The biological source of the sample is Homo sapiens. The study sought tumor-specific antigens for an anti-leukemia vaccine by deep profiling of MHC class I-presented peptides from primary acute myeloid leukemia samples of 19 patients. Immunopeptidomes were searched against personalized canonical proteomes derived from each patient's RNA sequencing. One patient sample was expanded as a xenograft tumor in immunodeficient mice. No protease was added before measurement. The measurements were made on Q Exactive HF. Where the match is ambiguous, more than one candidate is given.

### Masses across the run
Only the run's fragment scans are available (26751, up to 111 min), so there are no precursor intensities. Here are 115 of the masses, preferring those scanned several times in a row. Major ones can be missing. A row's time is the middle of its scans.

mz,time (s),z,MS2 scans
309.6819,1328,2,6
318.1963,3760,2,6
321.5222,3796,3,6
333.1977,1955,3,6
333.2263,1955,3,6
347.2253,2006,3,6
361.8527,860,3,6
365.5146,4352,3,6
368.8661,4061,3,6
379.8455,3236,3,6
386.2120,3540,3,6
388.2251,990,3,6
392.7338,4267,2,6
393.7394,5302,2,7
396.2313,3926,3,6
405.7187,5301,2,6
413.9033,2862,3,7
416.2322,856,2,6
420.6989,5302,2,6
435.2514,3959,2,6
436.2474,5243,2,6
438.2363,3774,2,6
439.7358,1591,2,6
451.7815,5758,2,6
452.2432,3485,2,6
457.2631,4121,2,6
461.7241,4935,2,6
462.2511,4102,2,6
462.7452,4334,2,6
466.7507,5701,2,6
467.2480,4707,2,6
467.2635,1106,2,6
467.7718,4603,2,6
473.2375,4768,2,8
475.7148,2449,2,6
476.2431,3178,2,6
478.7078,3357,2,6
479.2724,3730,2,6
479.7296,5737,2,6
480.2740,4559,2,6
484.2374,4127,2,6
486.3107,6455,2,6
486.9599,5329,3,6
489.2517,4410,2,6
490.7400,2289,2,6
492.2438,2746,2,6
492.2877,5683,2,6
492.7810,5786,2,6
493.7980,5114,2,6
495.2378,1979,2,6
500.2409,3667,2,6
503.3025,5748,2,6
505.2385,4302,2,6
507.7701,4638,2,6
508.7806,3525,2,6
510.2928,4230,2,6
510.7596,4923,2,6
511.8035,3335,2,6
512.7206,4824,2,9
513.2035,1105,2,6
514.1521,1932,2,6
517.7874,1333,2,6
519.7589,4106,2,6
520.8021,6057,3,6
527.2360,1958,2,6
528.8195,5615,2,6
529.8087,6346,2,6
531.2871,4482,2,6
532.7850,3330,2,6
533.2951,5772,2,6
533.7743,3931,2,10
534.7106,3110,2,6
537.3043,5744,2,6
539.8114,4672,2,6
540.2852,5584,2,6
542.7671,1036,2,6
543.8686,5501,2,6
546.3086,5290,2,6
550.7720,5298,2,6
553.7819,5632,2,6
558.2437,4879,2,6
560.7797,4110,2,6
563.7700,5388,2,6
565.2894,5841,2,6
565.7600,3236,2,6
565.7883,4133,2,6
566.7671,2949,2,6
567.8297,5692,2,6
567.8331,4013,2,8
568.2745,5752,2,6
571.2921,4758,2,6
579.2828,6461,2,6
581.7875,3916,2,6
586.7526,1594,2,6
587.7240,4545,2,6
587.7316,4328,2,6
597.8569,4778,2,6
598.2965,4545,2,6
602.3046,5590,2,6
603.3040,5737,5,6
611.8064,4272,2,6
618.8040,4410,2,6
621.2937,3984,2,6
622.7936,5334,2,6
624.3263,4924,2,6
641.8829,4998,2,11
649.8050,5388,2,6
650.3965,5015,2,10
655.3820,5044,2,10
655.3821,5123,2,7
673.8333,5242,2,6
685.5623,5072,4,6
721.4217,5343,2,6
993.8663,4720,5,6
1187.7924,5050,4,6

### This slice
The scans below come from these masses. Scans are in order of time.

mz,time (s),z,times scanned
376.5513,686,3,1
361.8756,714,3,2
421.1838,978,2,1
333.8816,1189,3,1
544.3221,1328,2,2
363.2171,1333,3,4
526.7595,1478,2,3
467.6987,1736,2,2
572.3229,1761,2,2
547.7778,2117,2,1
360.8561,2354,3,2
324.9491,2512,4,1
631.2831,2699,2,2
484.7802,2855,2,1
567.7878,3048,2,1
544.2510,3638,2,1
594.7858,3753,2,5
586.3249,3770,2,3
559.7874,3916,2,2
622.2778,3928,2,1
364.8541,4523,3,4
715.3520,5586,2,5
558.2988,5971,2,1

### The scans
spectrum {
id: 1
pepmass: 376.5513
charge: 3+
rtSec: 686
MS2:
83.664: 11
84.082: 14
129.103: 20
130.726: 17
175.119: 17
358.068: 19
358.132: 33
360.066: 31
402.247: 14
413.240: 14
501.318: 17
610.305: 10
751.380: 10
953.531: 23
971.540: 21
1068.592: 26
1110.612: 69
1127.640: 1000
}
Proposed sequence: RRQGEVVQR
Estimated confidence: 90%
Peaks accounted for:
175.12,y1
402.25,y3
413.24,b7++
501.32,y4
610.31,b5-NH3
953.53,b8
971.54,y8
1127.64,prec

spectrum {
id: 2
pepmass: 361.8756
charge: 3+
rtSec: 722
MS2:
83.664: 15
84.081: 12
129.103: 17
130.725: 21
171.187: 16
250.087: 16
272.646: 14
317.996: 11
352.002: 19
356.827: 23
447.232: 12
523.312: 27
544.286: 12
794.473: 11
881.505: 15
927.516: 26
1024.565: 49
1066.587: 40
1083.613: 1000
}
Proposed sequence: RRLNPNASR
Estimated confidence: 90%
Peaks accounted for:
272.65,y5++
447.23,y4
523.31,b4-NH3
544.29,y5
927.52,y8
1083.61,prec

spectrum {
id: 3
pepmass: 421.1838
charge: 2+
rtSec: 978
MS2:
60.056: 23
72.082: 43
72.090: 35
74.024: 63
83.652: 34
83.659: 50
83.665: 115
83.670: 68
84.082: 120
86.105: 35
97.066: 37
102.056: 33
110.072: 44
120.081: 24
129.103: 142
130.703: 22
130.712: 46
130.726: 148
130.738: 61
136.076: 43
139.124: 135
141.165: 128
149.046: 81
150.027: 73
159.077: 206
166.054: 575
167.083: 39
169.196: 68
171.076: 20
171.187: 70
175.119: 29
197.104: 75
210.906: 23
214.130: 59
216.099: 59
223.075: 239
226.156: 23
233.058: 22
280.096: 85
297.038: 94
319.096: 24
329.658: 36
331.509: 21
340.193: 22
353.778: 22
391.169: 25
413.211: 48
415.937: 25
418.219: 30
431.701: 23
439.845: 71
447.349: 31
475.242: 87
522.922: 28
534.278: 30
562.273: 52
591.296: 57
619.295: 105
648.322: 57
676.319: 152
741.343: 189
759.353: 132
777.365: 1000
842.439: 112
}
Proposed sequence: GRFGGSGGM[Oxidation]
Estimated confidence: 99%
Peaks accounted for:
102.06,y1-CH4SO
120.08,imm(F)
159.08,y2-CH4SO
166.05,y1
197.10,b2-NH3
214.13,b2
216.10,y3-CH4SO
223.08,y2
280.10,y3
329.66,b8-H2O++
418.22,b4
475.24,b5
534.28,a6
562.27,b6
591.30,a7
619.30,b7
648.32,a8
676.32,b8

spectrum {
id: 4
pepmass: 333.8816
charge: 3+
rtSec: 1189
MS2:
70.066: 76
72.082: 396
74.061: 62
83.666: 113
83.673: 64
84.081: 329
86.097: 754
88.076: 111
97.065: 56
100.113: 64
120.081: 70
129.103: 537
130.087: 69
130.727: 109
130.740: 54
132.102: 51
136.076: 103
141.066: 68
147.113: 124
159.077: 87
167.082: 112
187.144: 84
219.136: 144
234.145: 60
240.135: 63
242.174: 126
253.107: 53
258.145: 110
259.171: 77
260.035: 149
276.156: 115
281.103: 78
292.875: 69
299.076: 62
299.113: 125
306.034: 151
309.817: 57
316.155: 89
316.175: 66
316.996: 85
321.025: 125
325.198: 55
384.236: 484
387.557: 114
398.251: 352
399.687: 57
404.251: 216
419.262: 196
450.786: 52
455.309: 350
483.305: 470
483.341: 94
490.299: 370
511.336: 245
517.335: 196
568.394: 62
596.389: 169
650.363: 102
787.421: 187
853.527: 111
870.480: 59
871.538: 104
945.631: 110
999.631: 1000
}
Proposed sequence: VRAGVLKEK
Estimated confidence: 95%
Peaks accounted for:
72.08,imm(V)
74.06,y1++
84.08,imm(K-NH3)
86.10,imm(L/I)
120.08,b2-NH3++
129.10,y1-H2O
130.09,y1-NH3
147.11,y1
258.15,y2-H2O
259.17,y4++
276.16,y2
384.24,b4
404.25,y3
450.79,y8++
455.31,a5
483.31,b5
517.34,y4
568.39,a6
596.39,b6
853.53,b8
999.63,prec

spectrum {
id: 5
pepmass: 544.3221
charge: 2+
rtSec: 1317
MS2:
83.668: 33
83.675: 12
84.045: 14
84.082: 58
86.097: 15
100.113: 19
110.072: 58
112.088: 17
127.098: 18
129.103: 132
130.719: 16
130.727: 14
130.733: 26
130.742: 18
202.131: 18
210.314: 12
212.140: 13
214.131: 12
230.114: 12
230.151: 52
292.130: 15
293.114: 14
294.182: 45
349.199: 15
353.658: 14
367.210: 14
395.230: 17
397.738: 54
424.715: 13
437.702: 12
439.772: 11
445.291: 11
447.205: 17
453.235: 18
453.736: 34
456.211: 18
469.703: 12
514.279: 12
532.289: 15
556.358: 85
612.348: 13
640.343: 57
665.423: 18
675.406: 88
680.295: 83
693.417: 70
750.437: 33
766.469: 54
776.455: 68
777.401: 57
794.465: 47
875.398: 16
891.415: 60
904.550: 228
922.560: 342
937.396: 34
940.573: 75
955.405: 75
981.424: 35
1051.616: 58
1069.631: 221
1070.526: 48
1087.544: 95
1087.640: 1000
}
Proposed sequence: GRLTKHTKF
Estimated confidence: 99%
Peaks accounted for:
84.08,imm(K-NH3)
86.10,imm(L/I)
110.07,imm(H)
112.09,imm(R-NH3)
214.13,b2
294.18,y2
349.20,TKH-H2O internal
367.21,TKH internal
395.23,y3
397.74,b7++
514.28,y4-H2O
532.29,y4
556.36,b5
665.42,a6
675.41,b6-H2O
693.42,b6
766.47,a7
776.46,b7-H2O
794.47,b7
904.55,b8-H2O
922.56,b8
1087.64,prec

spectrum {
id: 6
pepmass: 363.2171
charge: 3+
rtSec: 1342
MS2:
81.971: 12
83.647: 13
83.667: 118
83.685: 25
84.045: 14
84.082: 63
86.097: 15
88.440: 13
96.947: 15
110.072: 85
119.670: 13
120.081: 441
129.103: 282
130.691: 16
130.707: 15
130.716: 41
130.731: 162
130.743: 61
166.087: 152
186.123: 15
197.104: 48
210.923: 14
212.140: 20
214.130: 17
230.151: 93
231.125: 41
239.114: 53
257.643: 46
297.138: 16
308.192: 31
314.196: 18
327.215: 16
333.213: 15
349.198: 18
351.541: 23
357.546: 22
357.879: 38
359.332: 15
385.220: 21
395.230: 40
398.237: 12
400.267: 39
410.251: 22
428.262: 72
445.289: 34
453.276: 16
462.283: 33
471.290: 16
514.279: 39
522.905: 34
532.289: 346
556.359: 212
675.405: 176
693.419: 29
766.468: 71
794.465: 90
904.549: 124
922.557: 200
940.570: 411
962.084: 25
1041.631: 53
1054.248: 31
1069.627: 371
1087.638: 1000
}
The same neutral mass as scan 5, at another charge and at about the same time. Shared peaks include scan 5's b2, b5, b6, b7, b8, y3 and y4.
Proposed sequence: GRLTKHTKF
Estimated confidence: 99%
Peaks accounted for:
84.08,imm(K-NH3)
86.10,imm(L/I)
110.07,imm(H)
120.08,imm(F)
166.09,y1
197.10,b2-NH3
214.13,b2
257.64,y4-H2O++
327.22,b3
357.55,prec-NH3+++
395.23,y3
400.27,a4
410.25,b4-H2O
428.26,b4
514.28,y4-H2O
532.29,y4
556.36,b5
675.41,b6-H2O
693.42,b6
766.47,a7
794.47,b7
904.55,b8-H2O
922.56,b8
1087.64,prec

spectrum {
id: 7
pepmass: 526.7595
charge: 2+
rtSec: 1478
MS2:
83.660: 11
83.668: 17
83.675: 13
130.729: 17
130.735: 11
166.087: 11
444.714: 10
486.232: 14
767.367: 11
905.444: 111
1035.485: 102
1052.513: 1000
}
Proposed sequence: REAEARSSF
Estimated confidence: 90%
Peaks accounted for:
166.09,y1
486.23,b4
767.37,y7
1052.51,prec

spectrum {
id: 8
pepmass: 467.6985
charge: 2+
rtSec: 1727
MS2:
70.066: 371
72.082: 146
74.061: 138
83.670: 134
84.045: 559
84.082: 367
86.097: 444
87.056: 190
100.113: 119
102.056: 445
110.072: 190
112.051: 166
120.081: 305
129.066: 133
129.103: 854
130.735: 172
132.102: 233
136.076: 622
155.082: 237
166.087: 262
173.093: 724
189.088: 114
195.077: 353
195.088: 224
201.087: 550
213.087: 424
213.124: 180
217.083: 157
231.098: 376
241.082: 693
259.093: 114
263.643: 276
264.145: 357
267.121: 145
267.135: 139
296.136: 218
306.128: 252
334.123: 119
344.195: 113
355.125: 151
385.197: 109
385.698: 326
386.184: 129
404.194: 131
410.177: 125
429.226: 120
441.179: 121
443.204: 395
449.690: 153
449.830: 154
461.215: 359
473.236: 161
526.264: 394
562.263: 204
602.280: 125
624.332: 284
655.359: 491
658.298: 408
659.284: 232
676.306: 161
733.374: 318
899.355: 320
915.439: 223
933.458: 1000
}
Proposed sequence: EENTGHTF
Estimated confidence: 99%
Peaks accounted for:
74.06,imm(T)
84.05,imm(E-H2O)
87.06,imm(N)
102.06,a1
110.07,imm(H)
120.08,imm(F)
166.09,y1
231.10,a2
241.08,b2-H2O
259.09,b2
267.14,y2
296.14,TGH internal
355.13,b3-H2O
386.18,y3-H2O
404.19,y3
410.18,NTGH internal
443.20,y4-H2O
461.22,y4
562.26,y5
658.30,y6-H2O
659.28,y6-NH3
676.31,y6

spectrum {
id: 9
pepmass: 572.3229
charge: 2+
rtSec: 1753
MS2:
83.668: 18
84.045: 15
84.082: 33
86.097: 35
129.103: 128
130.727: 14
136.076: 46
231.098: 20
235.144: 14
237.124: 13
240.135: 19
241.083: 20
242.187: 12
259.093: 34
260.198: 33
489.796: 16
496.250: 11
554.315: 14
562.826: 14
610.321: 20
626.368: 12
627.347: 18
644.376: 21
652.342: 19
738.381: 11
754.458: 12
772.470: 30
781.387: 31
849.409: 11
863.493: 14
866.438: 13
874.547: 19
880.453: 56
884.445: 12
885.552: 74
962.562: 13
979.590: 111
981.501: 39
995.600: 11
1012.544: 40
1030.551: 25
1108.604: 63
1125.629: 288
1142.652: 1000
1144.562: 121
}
Proposed sequence: EELKQQQKL
Estimated confidence: 90%
Peaks accounted for:
84.05,imm(E-H2O)
84.08,imm(K-NH3)
86.10,imm(L/I)
231.10,a2
241.08,b2-H2O
242.19,y2-H2O
259.09,b2
260.20,y2
610.32,b5-H2O
627.35,y5-NH3
644.38,y5
738.38,b6-H2O
772.47,y6
866.44,b7-H2O
884.45,b7
885.55,y7
1012.54,b8
Probable co-eluting peptide: YTVEKREGY (2+, m/z 572.79): y5 652.34, y6 781.39, y7 880.45, y8 981.50

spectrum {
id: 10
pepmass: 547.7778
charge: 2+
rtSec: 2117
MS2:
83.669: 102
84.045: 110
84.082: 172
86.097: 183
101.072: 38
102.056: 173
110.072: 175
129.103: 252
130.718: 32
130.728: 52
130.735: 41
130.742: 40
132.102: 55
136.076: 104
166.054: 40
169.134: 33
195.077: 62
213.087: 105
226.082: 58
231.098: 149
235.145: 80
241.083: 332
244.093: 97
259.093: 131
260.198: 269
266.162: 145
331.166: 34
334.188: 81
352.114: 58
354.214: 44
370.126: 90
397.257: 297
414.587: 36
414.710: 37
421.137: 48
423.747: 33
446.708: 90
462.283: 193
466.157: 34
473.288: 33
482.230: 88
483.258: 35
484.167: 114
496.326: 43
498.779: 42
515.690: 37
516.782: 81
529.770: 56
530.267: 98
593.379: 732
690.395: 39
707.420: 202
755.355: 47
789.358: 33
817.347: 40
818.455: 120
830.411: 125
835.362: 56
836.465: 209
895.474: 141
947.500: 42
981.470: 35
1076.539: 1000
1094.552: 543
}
Proposed sequence: EEENPVHKI
Estimated confidence: 99%
Peaks accounted for:
84.05,imm(E-H2O)
84.08,imm(K-NH3)
86.10,imm(L/I)
102.06,a1
110.07,imm(H)
132.10,y1
226.08,EN-H2O internal
231.10,a2
241.08,b2-H2O
244.09,EN internal
259.09,b2
260.20,y2
266.16,HK internal
334.19,PVH internal
354.21,y6++
370.13,b3-H2O
397.26,y3
462.28,PVHK internal
482.23,b8++
483.26,y8++
484.17,b4-H2O
496.33,y4
593.38,y5
690.40,y6-NH3
707.42,y6
817.35,b7-H2O
818.46,y7-H2O
835.36,b7
836.47,y7
947.50,y8-H2O
1094.55,prec

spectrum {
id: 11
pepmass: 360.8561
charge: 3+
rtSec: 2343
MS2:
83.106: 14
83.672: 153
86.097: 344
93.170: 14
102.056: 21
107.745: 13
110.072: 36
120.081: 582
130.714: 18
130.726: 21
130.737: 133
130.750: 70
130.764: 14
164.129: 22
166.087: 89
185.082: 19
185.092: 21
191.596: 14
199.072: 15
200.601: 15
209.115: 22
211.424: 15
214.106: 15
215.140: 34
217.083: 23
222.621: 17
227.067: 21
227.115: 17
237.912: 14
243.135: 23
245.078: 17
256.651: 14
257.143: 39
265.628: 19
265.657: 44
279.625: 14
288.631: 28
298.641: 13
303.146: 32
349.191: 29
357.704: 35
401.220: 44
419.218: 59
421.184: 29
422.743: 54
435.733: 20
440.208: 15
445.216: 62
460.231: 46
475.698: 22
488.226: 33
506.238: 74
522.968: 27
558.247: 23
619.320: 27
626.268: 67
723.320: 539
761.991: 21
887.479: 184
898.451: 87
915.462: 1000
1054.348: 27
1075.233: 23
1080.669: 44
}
Proposed sequence: none found

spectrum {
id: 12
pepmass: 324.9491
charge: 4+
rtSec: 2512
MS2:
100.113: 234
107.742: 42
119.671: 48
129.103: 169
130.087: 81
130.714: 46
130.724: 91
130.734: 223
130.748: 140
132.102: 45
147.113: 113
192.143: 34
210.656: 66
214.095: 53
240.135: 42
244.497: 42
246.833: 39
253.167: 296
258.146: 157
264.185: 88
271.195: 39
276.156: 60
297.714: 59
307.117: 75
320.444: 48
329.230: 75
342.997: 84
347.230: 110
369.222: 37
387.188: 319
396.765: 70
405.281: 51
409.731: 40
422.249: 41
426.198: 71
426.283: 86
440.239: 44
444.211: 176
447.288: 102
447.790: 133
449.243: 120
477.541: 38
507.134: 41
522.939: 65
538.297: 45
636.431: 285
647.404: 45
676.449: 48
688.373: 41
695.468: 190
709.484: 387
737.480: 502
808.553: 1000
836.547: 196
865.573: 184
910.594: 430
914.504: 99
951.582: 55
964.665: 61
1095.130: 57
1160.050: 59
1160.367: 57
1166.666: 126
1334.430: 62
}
Proposed sequence: IRIPRTVGQEK
Estimated confidence: 99%
Peaks accounted for:
129.10,y1-H2O
130.09,y1-NH3
147.11,y1
192.14,b3++
253.17,b2-NH3
258.15,y2-H2O
276.16,y2
320.44,prec-H2O++++
387.19,y3-NH3
444.21,y4-NH3
447.29,b8++
449.24,y8-NH3++
636.43,b5
709.48,a6
737.48,b6
808.55,a7
836.55,b7
914.50,y8
1166.67,y10-NH3

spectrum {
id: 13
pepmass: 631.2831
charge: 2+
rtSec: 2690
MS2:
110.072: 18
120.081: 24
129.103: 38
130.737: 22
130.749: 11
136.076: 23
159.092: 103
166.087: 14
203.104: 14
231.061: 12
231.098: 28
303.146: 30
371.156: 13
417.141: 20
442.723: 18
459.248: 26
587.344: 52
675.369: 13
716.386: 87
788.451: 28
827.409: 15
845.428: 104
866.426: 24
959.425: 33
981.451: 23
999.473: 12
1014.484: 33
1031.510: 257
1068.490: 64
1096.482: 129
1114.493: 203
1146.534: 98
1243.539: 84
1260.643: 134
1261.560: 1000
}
Proposed sequence: DDWEEKRHF
Estimated confidence: 99%
Peaks accounted for:
110.07,imm(H)
120.08,imm(F)
159.09,imm(W)
166.09,y1
231.06,b2
303.15,y2
417.14,b3
459.25,y3
587.34,y4
716.39,y5
845.43,y6
959.43,b7
1014.48,y7-NH3
1031.51,y7
1068.49,a8
1096.48,b8
1146.53,y8
1261.56,prec

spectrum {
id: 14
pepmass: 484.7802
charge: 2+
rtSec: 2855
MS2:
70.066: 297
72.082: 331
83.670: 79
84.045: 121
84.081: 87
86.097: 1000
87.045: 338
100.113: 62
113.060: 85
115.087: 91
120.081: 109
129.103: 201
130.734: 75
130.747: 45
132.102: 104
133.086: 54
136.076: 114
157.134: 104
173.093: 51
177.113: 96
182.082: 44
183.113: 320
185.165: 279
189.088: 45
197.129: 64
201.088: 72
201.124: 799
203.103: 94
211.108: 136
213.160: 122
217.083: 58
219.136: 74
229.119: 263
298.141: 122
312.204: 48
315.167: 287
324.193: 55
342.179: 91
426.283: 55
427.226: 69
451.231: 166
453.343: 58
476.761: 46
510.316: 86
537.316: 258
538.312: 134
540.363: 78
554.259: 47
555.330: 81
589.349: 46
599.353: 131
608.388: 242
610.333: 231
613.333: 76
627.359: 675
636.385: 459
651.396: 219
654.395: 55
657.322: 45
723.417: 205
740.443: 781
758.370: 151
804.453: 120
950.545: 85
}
Proposed sequence: EVIGRVPQA
Estimated confidence: 99%
Peaks accounted for:
70.07,imm(P)
72.08,imm(V)
84.05,imm(E-H2O)
86.10,imm(L/I)
185.17,VI-CO internal
197.13,VP internal
201.09,y2-NH3
201.12,a2
211.11,b2-H2O
213.16,VI internal
229.12,b2
298.14,y3-NH3
315.17,y3
324.19,b3-H2O
426.28,VIGR internal
537.32,b5-H2O
555.33,b5
610.33,y6-NH3
627.36,y6
636.39,b6-H2O
654.40,b6
723.42,y7-NH3
740.44,y7

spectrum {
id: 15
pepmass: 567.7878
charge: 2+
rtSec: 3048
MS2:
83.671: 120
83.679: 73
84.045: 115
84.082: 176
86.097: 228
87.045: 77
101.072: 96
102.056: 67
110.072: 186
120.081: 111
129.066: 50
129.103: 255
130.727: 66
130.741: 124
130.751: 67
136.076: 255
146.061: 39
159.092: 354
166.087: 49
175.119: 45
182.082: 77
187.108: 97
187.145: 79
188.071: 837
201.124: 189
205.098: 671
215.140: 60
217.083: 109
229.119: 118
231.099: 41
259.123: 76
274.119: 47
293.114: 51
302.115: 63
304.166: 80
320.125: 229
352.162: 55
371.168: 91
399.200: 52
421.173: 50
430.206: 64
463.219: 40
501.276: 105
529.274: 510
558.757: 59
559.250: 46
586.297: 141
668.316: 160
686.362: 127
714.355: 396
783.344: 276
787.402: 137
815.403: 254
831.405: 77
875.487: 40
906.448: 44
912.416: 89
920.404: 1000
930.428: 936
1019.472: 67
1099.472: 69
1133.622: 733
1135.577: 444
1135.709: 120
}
Proposed sequence: VEQM[Oxidation]KAQVW
Estimated confidence: 85%
Peaks accounted for:
84.05,imm(E-H2O)
84.08,imm(K-NH3)
101.07,imm(Q)
102.06,imm(E)
159.09,imm(W)
201.12,a2
205.10,y1
229.12,b2
304.17,y2
831.41,b7
906.45,y7
Probable co-eluting peptide: RESGVGQTDW (2+, m/z 567.76): y2 320.13, y3 421.17, b4 430.21, b5 529.27, b6 586.30, b7 714.36, b8 815.40, b9 930.43

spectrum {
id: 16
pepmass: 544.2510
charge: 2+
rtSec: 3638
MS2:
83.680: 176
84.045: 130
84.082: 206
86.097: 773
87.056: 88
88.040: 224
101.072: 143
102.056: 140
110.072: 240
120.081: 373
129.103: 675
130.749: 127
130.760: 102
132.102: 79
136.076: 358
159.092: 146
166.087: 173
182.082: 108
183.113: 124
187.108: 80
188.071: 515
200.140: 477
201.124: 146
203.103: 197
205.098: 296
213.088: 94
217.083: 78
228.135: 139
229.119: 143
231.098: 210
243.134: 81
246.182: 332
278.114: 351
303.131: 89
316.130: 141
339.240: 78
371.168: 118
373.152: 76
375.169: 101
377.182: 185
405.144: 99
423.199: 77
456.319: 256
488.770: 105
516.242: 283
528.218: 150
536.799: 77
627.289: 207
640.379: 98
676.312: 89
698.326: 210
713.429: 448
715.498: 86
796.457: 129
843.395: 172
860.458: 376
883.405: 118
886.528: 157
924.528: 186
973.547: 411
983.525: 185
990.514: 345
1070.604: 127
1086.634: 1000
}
Proposed sequence: FEHNVAGQW
Estimated confidence: 90%
Peaks accounted for:
84.05,imm(E-H2O)
87.06,imm(N)
101.07,imm(Q)
102.06,imm(E)
110.07,imm(H)
120.08,imm(F)
159.09,imm(W)
205.10,y1
316.13,y2-NH3
373.15,y3-NH3
528.22,b4
627.29,b5
698.33,b6
883.41,b8

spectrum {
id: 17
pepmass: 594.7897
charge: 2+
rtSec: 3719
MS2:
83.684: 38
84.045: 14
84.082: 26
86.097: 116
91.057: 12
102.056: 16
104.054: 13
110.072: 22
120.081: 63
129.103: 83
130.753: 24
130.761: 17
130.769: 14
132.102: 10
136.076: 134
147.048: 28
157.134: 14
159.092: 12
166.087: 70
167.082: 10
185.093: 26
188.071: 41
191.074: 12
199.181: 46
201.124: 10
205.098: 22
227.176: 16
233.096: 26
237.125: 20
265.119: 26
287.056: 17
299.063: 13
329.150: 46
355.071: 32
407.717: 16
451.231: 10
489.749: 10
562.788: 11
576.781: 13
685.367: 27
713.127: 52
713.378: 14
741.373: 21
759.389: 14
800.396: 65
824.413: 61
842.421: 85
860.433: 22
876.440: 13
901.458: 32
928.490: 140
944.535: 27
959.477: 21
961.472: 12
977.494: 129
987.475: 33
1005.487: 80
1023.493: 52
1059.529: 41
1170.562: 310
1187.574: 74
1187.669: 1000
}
Proposed sequence: EMKDRVTYF
Estimated confidence: 99%
Peaks accounted for:
84.05,imm(E-H2O)
84.08,imm(K-NH3)
102.06,a1
104.05,imm(M)
120.08,imm(F)
136.08,imm(Y)
166.09,y1
233.10,a2
329.15,y2
685.37,y5
741.37,b6-H2O
759.39,b6
800.40,y6
842.42,b7-H2O
860.43,b7
928.49,y7
1005.49,b8-H2O
1023.49,b8
1059.53,y8

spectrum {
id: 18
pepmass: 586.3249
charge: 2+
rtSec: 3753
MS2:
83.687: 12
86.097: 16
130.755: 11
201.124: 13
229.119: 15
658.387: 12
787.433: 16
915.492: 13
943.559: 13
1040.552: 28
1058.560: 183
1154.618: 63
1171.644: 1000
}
Proposed sequence: REQEEIVRL
Estimated confidence: 60%
Other contenders: LSSPSPRISDI (5%)
Fragments explained for the leading candidate:
86.10,imm(L/I)
1040.55,b8
1171.64,prec

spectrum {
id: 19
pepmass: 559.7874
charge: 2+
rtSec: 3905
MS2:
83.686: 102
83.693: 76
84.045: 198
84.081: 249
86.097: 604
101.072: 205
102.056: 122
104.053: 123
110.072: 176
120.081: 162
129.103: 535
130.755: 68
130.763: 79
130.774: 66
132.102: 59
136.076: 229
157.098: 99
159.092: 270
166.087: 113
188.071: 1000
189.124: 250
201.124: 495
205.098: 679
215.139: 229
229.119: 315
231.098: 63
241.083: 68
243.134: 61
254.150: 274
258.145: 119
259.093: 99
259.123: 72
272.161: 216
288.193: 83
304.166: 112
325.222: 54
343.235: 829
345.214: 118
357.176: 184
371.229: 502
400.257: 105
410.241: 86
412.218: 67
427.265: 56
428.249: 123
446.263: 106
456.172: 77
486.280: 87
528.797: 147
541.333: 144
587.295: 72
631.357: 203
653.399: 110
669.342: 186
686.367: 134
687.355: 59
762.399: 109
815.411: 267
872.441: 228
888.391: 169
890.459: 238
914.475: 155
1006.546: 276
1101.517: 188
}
Relative to scan 15, this peptide measures about 16.00 Da lighter. The peaks in common include scan 15's b2, y1 and y2. Moved by the same mass: scan 15's b7 to 815.41, y7 to 890.46.
Proposed sequence: VEQMKAQVW
Estimated confidence: 99%
Peaks accounted for:
84.05,imm(E-H2O)
84.08,imm(K-NH3)
101.07,imm(Q)
102.06,imm(E)
104.05,imm(M)
159.09,imm(W)
201.12,a2
205.10,y1
229.12,b2
304.17,y2
357.18,b3
427.27,KAQV internal
631.36,y5
669.34,b6-H2O
687.36,b6
762.40,y6
815.41,b7
890.46,y7
914.48,b8

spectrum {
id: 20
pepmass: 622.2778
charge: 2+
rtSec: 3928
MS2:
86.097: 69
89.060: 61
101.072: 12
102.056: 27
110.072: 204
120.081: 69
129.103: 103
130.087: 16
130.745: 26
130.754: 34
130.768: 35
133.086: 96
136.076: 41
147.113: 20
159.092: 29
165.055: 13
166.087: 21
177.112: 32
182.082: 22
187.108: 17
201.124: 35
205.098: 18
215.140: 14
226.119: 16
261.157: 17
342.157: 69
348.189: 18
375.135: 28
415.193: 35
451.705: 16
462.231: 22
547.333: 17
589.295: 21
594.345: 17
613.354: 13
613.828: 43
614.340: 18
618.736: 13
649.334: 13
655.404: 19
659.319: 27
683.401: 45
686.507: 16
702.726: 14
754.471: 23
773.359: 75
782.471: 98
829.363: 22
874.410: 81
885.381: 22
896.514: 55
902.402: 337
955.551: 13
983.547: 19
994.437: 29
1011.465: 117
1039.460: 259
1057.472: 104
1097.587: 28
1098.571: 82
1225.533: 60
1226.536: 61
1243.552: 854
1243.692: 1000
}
Proposed sequence: REEPFNEHW
Estimated confidence: 99%
Peaks accounted for:
102.06,imm(E)
110.07,imm(H)
120.08,imm(F)
159.09,imm(W)
205.10,y1
342.16,y2
415.19,b3
451.71,b7++
659.32,b5
773.36,b6
829.36,y6
874.41,a7
885.38,b7-NH3
902.40,b7
1011.47,a8
1039.46,b8
1243.55,prec

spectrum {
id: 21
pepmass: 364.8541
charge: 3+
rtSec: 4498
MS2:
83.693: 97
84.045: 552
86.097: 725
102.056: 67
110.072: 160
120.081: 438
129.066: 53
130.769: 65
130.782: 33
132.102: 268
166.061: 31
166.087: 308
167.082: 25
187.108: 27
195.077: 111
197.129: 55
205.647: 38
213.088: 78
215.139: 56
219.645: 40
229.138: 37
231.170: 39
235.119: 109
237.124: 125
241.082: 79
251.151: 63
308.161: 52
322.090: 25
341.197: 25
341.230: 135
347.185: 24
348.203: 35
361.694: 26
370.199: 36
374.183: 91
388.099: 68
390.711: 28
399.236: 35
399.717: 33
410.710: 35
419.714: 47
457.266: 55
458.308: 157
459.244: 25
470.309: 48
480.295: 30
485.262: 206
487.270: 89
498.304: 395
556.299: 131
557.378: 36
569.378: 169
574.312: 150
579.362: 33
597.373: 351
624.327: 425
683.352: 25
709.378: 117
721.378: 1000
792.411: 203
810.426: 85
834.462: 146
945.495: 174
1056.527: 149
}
Proposed sequence: EELPHIHAF
Estimated confidence: 99%
Peaks accounted for:
84.05,imm(E-H2O)
86.10,imm(L/I)
102.06,a1
110.07,imm(H)
120.08,imm(F)
166.09,y1
235.12,PH internal
237.12,y2
241.08,b2-H2O
251.15,HI internal
348.20,LPH internal
374.18,y3
419.71,b7-H2O++
459.24,HIHA internal
485.26,PHIH internal
487.27,y4
556.30,PHIHA internal
624.33,y5
721.38,y6
834.46,y7
945.50,y8-H2O

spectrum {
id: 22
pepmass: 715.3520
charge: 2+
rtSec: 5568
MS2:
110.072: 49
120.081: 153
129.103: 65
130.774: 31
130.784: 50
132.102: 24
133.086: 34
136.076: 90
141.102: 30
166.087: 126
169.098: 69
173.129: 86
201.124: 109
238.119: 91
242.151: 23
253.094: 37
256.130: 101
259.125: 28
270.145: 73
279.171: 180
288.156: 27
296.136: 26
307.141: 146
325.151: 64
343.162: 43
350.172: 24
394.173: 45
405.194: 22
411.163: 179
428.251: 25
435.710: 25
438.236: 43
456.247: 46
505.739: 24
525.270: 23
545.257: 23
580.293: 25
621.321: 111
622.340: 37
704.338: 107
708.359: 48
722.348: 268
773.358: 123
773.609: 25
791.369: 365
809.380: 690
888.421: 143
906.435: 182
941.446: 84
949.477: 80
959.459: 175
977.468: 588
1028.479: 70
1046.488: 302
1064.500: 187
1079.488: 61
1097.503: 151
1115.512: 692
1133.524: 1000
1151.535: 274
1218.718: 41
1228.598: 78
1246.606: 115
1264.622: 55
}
Proposed sequence: SAHDPLTSPASSLF
Estimated confidence: 99%
Peaks accounted for:
110.07,imm(H)
120.08,imm(F)
141.10,PA-CO internal
166.09,y1
169.10,PA internal
173.13,SL-CO internal
201.12,SL internal
238.12,SPA-H2O internal
253.09,HD internal
256.13,SPA internal
270.15,SSL-H2O internal
279.17,y2
288.16,SSL internal
296.14,b3
343.16,SPAS internal
405.19,b8++
411.16,b4
456.25,PASSL internal
621.32,y6
704.34,b7-H2O
708.36,y7
722.35,b7
791.37,b8-H2O
809.38,b8
888.42,b9-H2O
906.44,b9
949.48,a10
959.46,b10-H2O
977.47,b10
1046.49,b11-H2O
1064.50,b11
1133.52,b12-H2O
1151.54,b12
1246.61,b13-H2O
1264.62,b13

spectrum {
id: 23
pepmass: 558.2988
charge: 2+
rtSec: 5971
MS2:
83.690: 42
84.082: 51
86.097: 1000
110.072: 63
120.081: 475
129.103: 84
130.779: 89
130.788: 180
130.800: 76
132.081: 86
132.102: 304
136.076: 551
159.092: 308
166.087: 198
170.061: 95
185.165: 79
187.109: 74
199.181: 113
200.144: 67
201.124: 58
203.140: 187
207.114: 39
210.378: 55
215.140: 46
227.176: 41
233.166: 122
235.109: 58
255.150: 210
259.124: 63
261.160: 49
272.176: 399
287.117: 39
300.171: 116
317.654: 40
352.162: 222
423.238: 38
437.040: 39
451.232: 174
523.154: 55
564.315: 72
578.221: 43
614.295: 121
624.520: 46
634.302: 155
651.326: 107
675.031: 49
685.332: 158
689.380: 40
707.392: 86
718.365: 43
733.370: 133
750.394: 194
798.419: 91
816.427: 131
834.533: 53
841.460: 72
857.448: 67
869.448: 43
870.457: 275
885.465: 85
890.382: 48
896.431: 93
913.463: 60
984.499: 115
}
Proposed sequence: WLVDHVYAI
Estimated confidence: 99%
Peaks accounted for:
86.10,imm(L/I)
110.07,imm(H)
132.10,y1
136.08,imm(Y)
159.09,imm(W)
203.14,y2
207.11,YA-CO internal
235.11,YA internal
272.18,a2
300.17,b2
352.16,VDH internal
451.23,VDHV internal
651.33,b5
750.39,b6
798.42,y7-H2O
816.43,y7
885.47,a7
913.46,b7
984.50,b8

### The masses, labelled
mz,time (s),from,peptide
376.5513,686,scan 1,RRQGEVVQR
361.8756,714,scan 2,RRLNPNASR
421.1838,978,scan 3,GRFGGSGGM[Oxidation]
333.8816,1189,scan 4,VRAGVLKEK
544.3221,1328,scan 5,GRLTKHTKF
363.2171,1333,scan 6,GRLTKHTKF
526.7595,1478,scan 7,REAEARSSF
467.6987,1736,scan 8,EENTGHTF
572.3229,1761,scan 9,EELKQQQKL
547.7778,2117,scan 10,EEENPVHKI
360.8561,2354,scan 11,unlabelled
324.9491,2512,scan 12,IRIPRTVGQEK
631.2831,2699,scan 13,DDWEEKRHF
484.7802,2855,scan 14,EVIGRVPQA
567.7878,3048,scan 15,VEQM[Oxidation]KAQVW
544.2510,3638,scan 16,FEHNVAGQW
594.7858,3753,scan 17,EMKDRVTYF
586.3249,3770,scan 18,REQEEIVRL (uncertain)
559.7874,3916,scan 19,VEQMKAQVW
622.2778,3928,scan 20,REEPFNEHW
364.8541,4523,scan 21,EELPHIHAF
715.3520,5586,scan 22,SAHDPLTSPASSLF
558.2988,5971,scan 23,WLVDHVYAI